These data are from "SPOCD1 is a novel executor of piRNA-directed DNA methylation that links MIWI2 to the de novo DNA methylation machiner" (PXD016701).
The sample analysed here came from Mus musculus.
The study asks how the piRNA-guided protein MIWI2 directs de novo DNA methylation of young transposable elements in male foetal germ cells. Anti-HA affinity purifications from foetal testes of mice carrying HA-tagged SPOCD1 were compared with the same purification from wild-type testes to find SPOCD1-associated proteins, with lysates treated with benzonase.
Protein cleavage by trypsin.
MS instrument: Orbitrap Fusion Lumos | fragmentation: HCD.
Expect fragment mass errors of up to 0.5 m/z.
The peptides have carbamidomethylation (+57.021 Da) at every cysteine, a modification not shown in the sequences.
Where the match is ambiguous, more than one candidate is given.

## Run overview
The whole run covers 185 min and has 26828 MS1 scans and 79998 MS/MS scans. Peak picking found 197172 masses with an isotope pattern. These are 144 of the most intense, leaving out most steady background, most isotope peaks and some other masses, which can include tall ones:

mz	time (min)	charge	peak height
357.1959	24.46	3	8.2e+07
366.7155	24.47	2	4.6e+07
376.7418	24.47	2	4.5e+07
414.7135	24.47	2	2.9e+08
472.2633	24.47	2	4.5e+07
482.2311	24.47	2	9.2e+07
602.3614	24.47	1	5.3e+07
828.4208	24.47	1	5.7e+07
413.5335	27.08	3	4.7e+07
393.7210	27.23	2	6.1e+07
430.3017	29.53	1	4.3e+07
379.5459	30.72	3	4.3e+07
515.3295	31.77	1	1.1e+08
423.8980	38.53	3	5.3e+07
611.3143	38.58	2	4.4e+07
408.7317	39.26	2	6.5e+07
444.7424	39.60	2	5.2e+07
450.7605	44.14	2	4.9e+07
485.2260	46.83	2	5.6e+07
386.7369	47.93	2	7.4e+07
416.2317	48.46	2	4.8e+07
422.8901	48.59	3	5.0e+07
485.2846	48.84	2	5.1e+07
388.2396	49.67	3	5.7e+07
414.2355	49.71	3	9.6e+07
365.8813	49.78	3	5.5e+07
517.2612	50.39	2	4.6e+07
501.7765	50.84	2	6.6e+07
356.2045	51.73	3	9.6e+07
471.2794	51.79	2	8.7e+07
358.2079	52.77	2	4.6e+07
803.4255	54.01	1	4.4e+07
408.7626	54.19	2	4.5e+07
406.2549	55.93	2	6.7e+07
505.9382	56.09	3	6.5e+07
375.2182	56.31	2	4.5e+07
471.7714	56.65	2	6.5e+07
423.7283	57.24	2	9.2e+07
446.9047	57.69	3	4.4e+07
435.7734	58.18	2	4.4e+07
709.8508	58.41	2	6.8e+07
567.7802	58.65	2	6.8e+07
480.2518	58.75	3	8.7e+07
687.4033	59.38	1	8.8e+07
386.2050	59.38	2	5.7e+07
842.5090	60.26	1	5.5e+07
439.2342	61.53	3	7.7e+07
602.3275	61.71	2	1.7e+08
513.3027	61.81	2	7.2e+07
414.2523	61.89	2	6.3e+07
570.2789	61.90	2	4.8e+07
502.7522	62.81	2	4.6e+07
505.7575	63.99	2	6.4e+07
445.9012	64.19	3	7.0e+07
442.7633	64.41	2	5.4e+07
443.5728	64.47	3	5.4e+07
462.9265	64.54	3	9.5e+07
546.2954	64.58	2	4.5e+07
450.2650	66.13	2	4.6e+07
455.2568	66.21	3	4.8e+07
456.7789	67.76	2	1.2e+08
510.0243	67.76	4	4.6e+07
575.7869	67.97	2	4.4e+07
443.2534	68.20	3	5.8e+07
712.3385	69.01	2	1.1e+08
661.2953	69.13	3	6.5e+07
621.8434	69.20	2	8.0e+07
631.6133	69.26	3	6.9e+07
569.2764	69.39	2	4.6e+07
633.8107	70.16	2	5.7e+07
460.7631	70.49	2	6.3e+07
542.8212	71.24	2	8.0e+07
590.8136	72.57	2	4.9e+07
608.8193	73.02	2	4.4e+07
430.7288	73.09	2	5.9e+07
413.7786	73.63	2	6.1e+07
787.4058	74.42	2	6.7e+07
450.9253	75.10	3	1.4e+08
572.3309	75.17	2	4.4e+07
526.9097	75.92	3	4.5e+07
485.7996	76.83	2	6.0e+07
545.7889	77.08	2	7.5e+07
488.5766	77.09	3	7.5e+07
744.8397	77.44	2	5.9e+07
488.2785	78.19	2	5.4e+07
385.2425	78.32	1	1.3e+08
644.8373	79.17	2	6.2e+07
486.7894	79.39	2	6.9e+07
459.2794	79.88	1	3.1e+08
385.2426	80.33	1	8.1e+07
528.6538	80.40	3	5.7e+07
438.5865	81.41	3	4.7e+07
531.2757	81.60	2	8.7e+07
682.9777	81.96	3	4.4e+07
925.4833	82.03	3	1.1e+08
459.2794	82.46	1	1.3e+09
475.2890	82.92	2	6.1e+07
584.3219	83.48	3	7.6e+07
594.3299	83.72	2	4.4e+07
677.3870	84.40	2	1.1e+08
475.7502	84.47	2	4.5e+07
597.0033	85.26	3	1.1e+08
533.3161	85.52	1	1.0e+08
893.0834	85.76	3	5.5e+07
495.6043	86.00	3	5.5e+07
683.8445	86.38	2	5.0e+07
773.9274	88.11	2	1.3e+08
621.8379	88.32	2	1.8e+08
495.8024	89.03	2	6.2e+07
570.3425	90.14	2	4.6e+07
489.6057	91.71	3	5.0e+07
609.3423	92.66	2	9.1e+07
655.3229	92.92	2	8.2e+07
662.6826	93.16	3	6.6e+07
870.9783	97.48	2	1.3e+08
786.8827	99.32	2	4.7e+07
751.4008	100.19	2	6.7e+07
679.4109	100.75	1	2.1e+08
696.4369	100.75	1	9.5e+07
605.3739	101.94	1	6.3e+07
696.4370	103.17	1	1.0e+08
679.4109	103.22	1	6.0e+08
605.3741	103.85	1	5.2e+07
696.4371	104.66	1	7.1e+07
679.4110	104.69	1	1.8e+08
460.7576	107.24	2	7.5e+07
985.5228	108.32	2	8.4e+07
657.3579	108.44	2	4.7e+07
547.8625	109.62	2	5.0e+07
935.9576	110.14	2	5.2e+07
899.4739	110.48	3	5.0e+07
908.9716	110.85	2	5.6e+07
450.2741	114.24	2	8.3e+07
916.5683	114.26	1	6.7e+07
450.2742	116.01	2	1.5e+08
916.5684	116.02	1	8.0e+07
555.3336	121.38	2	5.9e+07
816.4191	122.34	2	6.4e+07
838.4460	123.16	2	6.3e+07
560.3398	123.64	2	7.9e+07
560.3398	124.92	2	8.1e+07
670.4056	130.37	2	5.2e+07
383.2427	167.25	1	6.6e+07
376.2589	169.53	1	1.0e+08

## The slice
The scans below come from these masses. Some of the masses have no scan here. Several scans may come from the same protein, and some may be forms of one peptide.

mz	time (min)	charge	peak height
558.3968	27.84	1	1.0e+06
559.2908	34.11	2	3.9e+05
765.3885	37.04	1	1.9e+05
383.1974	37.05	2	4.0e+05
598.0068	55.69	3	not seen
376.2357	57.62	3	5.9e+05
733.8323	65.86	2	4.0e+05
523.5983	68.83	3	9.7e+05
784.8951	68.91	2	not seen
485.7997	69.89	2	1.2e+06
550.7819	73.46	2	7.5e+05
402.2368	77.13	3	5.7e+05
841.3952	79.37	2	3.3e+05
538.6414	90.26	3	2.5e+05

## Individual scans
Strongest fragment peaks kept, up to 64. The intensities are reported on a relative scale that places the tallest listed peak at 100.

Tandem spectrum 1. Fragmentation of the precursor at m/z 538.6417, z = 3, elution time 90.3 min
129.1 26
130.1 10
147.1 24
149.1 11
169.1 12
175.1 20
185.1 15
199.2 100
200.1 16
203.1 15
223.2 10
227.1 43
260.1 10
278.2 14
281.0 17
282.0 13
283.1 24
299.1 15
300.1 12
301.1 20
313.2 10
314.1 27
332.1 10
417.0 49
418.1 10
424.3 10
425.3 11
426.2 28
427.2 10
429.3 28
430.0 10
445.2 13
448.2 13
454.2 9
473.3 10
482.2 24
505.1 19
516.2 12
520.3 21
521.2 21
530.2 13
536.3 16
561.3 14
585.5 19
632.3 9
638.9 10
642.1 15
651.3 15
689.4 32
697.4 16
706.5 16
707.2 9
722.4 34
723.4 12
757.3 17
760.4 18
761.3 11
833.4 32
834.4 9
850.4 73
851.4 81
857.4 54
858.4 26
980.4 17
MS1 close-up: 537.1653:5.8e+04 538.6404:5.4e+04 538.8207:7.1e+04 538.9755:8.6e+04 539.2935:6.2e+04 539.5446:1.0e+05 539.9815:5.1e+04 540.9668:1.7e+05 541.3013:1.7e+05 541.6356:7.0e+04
Interpreted peaks: 147.1 = y1; 175.1 = a2; 203.1 = b2; 260.1 = y2; 332.1 = b3; 429.3 = y9++; 445.2 = b4; 448.2 = y4; 516.2 = b5; 561.3 = y5; 585.5 = y12++; 632.3 = y6; 642.1 = y13++; 689.4 = y7; 706.5 = y14++; 757.3 = b7; 760.4 = y8; 761.3 = y8 13C; 857.4 = y9; 858.4 = y9 13C
Proposed peptide: DSELAKLPAGALTSIK
Reliability: firm, 99%
From: Patatin-like phospholipase domain-containing protein 7 (Pnpla7, A2AJ88)

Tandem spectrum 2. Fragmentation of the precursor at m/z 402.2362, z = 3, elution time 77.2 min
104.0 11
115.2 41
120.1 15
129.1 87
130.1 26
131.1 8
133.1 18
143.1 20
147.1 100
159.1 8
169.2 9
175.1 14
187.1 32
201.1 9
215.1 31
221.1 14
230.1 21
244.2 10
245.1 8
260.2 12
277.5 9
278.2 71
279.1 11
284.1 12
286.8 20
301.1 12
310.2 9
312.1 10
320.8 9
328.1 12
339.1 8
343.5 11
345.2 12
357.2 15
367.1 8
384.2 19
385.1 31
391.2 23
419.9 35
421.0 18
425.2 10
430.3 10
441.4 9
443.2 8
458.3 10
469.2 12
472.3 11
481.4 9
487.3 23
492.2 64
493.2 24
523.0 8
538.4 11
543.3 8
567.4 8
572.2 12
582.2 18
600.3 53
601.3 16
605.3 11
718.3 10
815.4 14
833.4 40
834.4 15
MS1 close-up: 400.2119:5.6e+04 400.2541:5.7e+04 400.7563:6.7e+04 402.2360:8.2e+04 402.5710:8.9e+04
Interpreted peaks: 104.0 = immonium M; 115.2 = a2; 129.1 = y1-H2O; 143.1 = b2; 147.1 = y1; 187.1 = b4++; 244.2 = b3 or b5++; 260.2 = y2-H2O; 278.2 = y2; 301.1 = b6++; 357.2 = b7++; 391.2 = y3; 469.2 = b5-H2O; 481.4 = y8++; 487.3 = b5; 492.2 = y4; 493.2 = y4 13C; 523.0 = y9-H2O++; 567.4 = y10++; 600.3 = b6; 601.3 = b6 13C; 605.3 = y5; 833.4 = y7; 834.4 = y7 13C
Proposed peptide: AATKDLLTLMK
Reliability: firm, 99%
From: Patatin-like phospholipase domain-containing protein 7 (Pnpla7, A2AJ88)

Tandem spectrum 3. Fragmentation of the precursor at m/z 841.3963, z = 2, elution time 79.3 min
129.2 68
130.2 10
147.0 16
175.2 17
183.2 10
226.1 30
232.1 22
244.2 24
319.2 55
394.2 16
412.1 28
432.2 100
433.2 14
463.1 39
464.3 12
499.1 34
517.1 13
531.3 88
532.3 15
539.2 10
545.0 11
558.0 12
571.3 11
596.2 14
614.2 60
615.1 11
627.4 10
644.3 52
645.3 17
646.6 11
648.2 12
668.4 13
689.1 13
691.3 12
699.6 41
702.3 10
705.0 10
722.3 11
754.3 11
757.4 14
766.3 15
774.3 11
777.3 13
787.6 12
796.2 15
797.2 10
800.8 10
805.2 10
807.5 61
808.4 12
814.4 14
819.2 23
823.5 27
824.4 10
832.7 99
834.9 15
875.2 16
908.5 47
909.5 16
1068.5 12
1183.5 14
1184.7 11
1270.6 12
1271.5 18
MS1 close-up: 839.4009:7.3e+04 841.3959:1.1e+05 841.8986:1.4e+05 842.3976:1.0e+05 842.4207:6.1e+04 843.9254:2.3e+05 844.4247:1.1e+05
Interpreted peaks: 175.2 = y1; 232.1 = y2; 319.2 = y3; 394.2 = b4-H2O; 412.1 = b4; 432.2 = y4; 433.2 = y4 13C; 499.1 = b5; 531.3 = y5; 532.3 = y5 13C; 596.2 = b6-H2O; 614.2 = b6; 615.1 = b6 13C; 644.3 = y6; 645.3 = y6 13C; 699.6 = y12++; 757.4 = y13++; 774.3 = b7; 807.5 = y7; 808.4 = y7 13C; 832.7 = p-H2O++; 875.2 = b8; 908.5 = y8; 909.5 = y8 13C; 1068.5 = y9; 1183.5 = y10; 1270.6 = y11
Proposed peptide: (pyro)-QGDKSDCTYIVLSGR
Reliability: firm, 99%
From: Patatin-like phospholipase domain-containing protein 7 (Pnpla7, A2AJ88)

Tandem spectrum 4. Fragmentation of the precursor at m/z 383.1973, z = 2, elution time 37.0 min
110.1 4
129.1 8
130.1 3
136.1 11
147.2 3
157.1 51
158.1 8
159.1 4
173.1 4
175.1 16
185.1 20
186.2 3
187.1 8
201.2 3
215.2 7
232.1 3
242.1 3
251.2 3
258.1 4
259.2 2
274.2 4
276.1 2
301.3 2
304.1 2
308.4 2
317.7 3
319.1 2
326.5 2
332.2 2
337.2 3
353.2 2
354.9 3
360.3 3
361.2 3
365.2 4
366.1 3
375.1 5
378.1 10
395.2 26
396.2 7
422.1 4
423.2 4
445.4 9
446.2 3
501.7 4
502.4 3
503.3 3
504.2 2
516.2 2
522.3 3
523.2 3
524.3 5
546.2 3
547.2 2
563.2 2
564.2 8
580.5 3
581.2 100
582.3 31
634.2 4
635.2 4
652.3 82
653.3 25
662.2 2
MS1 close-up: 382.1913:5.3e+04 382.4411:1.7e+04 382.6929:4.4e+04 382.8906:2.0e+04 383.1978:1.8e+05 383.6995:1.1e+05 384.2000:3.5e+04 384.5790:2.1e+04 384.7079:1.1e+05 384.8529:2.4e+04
Interpreted peaks: 136.1 = immonium Y; 157.1 = a2; 175.1 = y1; 185.1 = b2; 232.1 = y2; 242.1 = b3; 353.2 = b4-H2O; 378.1 = y3-NH3; 395.2 = y3; 396.2 = y3 13C; 516.2 = b5-H2O; 564.2 = y5-NH3; 581.2 = y5; 582.3 = y5 13C; 652.3 = y6; 653.3 = y6 13C
Proposed peptide: LAGEYGR
Reliability: firm, 99%
From: Patatin-like phospholipase domain-containing protein 7 (Pnpla7, A2AJ88)

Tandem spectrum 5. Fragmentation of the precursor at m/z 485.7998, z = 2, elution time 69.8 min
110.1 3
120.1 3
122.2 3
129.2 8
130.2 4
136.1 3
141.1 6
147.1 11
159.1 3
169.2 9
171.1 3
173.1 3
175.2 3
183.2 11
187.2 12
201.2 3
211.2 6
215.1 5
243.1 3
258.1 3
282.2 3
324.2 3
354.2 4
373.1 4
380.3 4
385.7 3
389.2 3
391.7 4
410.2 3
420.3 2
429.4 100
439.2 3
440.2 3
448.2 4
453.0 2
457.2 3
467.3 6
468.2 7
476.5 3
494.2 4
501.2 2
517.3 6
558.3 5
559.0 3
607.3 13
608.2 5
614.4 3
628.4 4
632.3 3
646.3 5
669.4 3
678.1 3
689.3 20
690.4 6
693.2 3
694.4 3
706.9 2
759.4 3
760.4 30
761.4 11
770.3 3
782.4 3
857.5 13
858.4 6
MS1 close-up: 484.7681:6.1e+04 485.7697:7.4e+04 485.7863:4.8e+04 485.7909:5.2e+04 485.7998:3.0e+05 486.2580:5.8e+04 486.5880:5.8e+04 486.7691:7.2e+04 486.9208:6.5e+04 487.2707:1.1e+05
Relative to scan 1, this peptide measures about 643.32 Da lighter. Recurring here: that scan's y1, y4, y6, y7, y8, y9 and y9++.
Interpreted peaks: 129.2 = y1-H2O; 147.1 = y1; 183.2 = a2; 211.2 = b2; 243.1 = y2-NH3; 282.2 = b3; 410.2 = b5; 429.4 = y9++; 448.2 = y4; 607.3 = b7-NH3; 608.2 = b7-NH3 13C; 614.4 = y6-H2O; 632.3 = y6; 689.3 = y7; 690.4 = y7 13C; 760.4 = y8; 761.4 = y8 13C; 857.5 = y9; 858.4 = y9 13C
Proposed peptide: LPAGALTSIK
Reliability: firm, 99%
From: Patatin-like phospholipase domain-containing protein 7 (Pnpla7, A2AJ88)

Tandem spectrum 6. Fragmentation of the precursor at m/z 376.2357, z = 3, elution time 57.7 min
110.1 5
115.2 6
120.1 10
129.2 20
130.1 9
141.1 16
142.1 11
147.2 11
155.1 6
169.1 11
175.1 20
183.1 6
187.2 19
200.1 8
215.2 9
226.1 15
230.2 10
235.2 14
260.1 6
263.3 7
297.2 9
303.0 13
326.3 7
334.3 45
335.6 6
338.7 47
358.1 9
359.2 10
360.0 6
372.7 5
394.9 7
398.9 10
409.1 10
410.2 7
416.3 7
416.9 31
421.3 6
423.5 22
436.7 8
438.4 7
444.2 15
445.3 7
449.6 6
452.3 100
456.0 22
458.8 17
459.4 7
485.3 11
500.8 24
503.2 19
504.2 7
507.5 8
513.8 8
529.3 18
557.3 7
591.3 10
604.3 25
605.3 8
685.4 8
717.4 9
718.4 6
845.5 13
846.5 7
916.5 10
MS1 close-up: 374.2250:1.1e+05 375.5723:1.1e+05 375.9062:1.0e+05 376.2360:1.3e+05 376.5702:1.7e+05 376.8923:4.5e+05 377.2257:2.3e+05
Against scan 5, the neutral mass is about 156.10 Da heavier. Moved by the same mass, divided by the ion's charge: that scan's y4 to 604.3 (y5 here), y7 to 845.5 (y8 here), y8 to 916.5 (y9 here), y9++ to 507.5 (y10++ here).
Interpreted peaks: 175.1 = y1; 183.1 = a2; 303.0 = y2 or y5++; 338.7 = y10+++; 359.2 = y6++; 394.9 = y7++; 416.3 = y3; 423.5 = y8++; 458.8 = y9++; 485.3 = y4-H2O; 503.2 = y4; 504.2 = y4 13C; 507.5 = y10++; 604.3 = y5; 605.3 = y5 13C; 717.4 = y6; 845.5 = y8; 846.5 = y8 13C; 916.5 = y9
Proposed peptide: LPAGALTSIKR
Reliability: firm, 99%
From: Patatin-like phospholipase domain-containing protein 7 (Pnpla7, A2AJ88)

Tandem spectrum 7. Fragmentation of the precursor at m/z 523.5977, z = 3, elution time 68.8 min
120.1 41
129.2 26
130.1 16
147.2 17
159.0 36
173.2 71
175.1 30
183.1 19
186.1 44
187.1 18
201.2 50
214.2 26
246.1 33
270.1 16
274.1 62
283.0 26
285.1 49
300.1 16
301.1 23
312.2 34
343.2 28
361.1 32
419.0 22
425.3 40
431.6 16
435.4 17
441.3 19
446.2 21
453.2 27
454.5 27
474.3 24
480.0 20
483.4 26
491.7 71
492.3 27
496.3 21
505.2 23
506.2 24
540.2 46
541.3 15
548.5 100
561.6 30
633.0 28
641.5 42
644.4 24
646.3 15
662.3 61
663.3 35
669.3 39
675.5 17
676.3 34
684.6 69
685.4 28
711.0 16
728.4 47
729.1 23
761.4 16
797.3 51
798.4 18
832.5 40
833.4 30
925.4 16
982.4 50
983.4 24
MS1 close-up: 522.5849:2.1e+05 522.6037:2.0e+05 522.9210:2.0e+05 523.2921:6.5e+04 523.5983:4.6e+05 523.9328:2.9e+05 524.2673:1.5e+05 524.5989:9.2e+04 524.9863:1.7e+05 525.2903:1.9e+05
Interpreted peaks: 159.0 = immonium W; 173.2 = a2; 175.1 = y1; 183.1 = b2-H2O; 201.2 = b2; 270.1 = b3-H2O; 312.2 = y2; 425.3 = y3; 446.2 = a4; 474.3 = b4; 491.7 = y8++; 506.2 = b9-H2O++; 540.2 = y4; 541.3 = y4 13C; 548.5 = y9++; 641.5 = y10++; 644.4 = b6; 669.3 = y5; 684.6 = y11++; 728.4 = y12++; 797.3 = y6; 798.4 = y6 13C; 925.4 = y7; 982.4 = y8; 983.4 = y8 13C
Proposed peptide: LSSWLGQQEDIHR
Reliability: firm, 99%
From: Patatin-like phospholipase domain-containing protein 7 (Pnpla7, A2AJ88)

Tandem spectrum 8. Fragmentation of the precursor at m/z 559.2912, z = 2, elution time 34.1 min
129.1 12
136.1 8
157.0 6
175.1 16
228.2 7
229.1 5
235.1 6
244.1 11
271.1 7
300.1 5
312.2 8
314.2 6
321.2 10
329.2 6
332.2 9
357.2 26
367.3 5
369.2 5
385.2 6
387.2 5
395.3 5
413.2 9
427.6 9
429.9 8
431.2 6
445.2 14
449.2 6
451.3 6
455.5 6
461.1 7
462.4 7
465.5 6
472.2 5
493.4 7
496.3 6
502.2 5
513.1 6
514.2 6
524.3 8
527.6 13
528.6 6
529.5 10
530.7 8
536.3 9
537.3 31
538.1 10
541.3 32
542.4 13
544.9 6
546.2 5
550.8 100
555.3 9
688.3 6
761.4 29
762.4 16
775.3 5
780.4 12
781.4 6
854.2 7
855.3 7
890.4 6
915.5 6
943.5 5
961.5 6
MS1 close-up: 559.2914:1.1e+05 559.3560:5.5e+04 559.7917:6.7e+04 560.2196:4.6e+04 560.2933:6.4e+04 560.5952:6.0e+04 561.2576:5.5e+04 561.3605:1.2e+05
Interpreted peaks: 129.1 = a1; 136.1 = immonium Y; 157.0 = y1-H2O; 175.1 = y1; 228.2 = b2; 321.2 = y2-NH3; 329.2 = a3; 357.2 = b3; 449.2 = y3-NH3; 537.3 = b5-H2O; 546.2 = y4-NH3; 555.3 = b5; 761.4 = y6; 780.4 = b7; 781.4 = b7 13C; 890.4 = y7; 915.5 = a8; 961.5 = y8
Proposed peptide: RAEPTPQYR
Reliability: firm, 99%
From: Patatin-like phospholipase domain-containing protein 7 (Pnpla7, A2AJ88)

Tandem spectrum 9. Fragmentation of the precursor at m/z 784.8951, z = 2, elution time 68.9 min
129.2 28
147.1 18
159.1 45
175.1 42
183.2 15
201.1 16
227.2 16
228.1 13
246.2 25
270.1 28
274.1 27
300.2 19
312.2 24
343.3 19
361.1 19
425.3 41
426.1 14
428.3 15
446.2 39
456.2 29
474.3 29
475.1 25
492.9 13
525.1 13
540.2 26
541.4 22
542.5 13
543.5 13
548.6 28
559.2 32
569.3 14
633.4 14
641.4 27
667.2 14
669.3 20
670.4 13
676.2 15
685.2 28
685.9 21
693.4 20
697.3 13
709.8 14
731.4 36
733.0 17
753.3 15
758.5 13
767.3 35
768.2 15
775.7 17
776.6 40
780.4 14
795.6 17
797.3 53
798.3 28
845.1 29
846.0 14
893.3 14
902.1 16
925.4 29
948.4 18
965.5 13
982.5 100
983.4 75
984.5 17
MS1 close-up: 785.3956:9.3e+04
Same neutral mass as scan 7, in a different charge state and at about the same time. Shared peaks include that scan's y2, y3, y4, y5, y6, y7, y8 and y10++.
Interpreted peaks: 159.1 = immonium W; 175.1 = y1; 183.2 = b2-H2O; 201.1 = b2; 270.1 = b3-H2O; 312.2 = y2; 425.3 = y3; 426.1 = y3 13C; 446.2 = a4; 456.2 = b4-H2O; 474.3 = b4; 540.2 = y4; 569.3 = b5-H2O; 641.4 = y10++; 669.3 = y5; 775.7 = p-H2O++; 780.4 = y6-NH3; 797.3 = y6; 798.3 = y6 13C; 925.4 = y7; 982.5 = y8; 983.4 = y8 13C
Proposed peptide: LSSWLGQQEDIHR
Reliability: firm, 99%
From: Patatin-like phospholipase domain-containing protein 7 (Pnpla7, A2AJ88)

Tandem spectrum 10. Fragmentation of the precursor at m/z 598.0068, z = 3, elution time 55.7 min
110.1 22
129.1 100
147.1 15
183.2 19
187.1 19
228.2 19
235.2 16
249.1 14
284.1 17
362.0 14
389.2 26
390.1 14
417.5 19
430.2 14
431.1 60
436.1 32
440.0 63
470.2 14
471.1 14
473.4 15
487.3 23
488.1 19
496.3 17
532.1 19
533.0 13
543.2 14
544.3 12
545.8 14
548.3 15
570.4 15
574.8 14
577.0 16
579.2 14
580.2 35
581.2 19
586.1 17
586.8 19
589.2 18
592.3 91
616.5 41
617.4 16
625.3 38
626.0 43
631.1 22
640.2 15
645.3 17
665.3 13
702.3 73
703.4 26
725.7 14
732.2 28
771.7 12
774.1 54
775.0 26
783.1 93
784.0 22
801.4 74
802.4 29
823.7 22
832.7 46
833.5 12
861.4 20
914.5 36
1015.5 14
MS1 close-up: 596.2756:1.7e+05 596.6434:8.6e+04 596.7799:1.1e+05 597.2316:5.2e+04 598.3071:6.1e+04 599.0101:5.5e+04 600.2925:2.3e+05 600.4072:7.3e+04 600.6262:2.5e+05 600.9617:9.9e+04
Interpreted peaks: 110.1 = immonium H; 228.2 = b2; 389.2 = b7++; 417.5 = y12+++; 430.2 = y4 or b4; 440.0 = b8++; 487.3 = b9-H2O++; 496.3 = b9++; 543.2 = b5; 545.8 = b10++; 574.8 = b11++; 577.0 = y11++; 592.3 = p-H2O+++; 625.3 = y12++; 640.2 = b6; 645.3 = y6; 702.3 = y7; 703.4 = y7 13C; 725.7 = b14++; 783.1 = y15++; 801.4 = y8; 802.4 = y8 13C; 832.7 = y16++; 914.5 = y9; 1015.5 = y10
Proposed peptide: KVTTLPHTLVGNTSAPR
Reliability: firm, 99%
From: Patatin-like phospholipase domain-containing protein 7 (Pnpla7, A2AJ88)

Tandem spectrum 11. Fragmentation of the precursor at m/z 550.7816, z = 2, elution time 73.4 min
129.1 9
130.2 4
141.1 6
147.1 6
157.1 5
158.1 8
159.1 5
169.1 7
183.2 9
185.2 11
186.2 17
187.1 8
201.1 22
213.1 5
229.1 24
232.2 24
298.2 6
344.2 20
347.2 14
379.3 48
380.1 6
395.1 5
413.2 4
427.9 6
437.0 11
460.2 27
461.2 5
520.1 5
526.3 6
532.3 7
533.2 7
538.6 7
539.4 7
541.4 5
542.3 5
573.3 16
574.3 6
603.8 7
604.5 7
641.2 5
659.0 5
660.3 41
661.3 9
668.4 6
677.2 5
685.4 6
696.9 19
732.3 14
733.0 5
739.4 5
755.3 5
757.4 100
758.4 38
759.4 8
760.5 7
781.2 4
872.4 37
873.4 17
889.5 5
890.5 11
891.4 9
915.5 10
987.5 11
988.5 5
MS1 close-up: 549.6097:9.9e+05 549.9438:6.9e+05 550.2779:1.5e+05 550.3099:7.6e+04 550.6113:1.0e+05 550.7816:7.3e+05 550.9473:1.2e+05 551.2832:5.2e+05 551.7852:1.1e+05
Interpreted peaks: 157.1 = y1-H2O; 158.1 = y1-NH3; 201.1 = a2; 229.1 = b2; 232.2 = y2; 344.2 = b3; 347.2 = y3; 379.3 = y7++; 413.2 = a4; 437.0 = y8++; 460.2 = y4; 461.2 = y4 13C; 573.3 = y5; 574.3 = y5 13C; 641.2 = b6; 660.3 = y6; 661.3 = y6 13C; 739.4 = y7-H2O; 757.4 = y7; 758.4 = y7 13C; 872.4 = y8; 873.4 = y8 13C; 987.5 = y9; 988.5 = y9 13C
Proposed peptide: LDDPSLLDGR
Reliability: firm, 99%
From: Patatin-like phospholipase domain-containing protein 7 (Pnpla7, A2AJ88)

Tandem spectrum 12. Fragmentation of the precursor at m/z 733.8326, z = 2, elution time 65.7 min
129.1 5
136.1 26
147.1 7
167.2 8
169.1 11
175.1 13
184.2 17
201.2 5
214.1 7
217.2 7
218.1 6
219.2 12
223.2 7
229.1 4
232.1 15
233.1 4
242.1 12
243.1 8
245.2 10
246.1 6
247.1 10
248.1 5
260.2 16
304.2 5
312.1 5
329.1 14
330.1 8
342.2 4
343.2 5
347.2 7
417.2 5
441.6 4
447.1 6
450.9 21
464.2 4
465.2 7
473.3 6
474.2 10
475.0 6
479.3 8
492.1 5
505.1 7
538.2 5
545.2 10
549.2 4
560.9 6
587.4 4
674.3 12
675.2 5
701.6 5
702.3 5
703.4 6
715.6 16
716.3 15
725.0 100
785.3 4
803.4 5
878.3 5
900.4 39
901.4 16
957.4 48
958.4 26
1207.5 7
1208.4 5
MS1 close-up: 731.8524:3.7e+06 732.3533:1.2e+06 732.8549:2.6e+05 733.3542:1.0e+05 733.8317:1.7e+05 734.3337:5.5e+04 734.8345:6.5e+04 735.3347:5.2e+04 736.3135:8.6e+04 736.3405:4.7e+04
Interpreted peaks: 136.1 = immonium Y; 175.1 = y1; 232.1 = a2; 242.1 = b2-H2O; 260.2 = b2; 304.2 = y2; 329.1 = b3-H2O; 347.2 = b3; 417.2 = y3; 450.9 = y7++; 479.3 = y8++; 492.1 = b4-H2O; 545.2 = y4; 549.2 = b5-H2O; 560.9 = y9++; 674.3 = y5; 675.2 = y5 13C; 725.0 = p-H2O++; 785.3 = y6-H2O; 803.4 = y6; 900.4 = y7; 901.4 = y7 13C; 957.4 = y8; 958.4 = y8 13C; 1207.5 = y10; 1208.4 = y10 13C
Proposed peptide: QMSYGPEEQLER
Reliability: firm, 99%
From: Patatin-like phospholipase domain-containing protein 7 (Pnpla7, A2AJ88)

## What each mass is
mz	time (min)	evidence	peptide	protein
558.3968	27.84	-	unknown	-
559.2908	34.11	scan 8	RAEPTPQYR	Pnpla7
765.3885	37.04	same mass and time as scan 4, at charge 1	LAGEYGR	Pnpla7
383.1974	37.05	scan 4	LAGEYGR	Pnpla7
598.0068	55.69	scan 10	KVTTLPHTLVGNTSAPR	Pnpla7
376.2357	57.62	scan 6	LPAGALTSIKR	Pnpla7
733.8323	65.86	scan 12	QMSYGPEEQLER	Pnpla7
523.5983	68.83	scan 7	LSSWLGQQEDIHR	Pnpla7
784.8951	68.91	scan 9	LSSWLGQQEDIHR	Pnpla7
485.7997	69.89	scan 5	LPAGALTSIK	Pnpla7
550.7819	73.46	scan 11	LDDPSLLDGR	Pnpla7
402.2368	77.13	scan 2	AATKDLLTLMK	Pnpla7
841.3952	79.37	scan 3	(pyro)-QGDKSDCTYIVLSGR	Pnpla7
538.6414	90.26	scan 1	DSELAKLPAGALTSIK	Pnpla7

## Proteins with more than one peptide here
- Scans 1, 2, 3, 4, 5, 6, 7, 8, 9, 10, 11 and 12: 11 peptides of Patatin-like phospholipase domain-containing protein 7 (Pnpla7, A2AJ88). These scans cover residues 66-74, 91-107, 339-350, 476-496, 628-642, 656-662, 686-702 and 807-819 of its 1352 residues.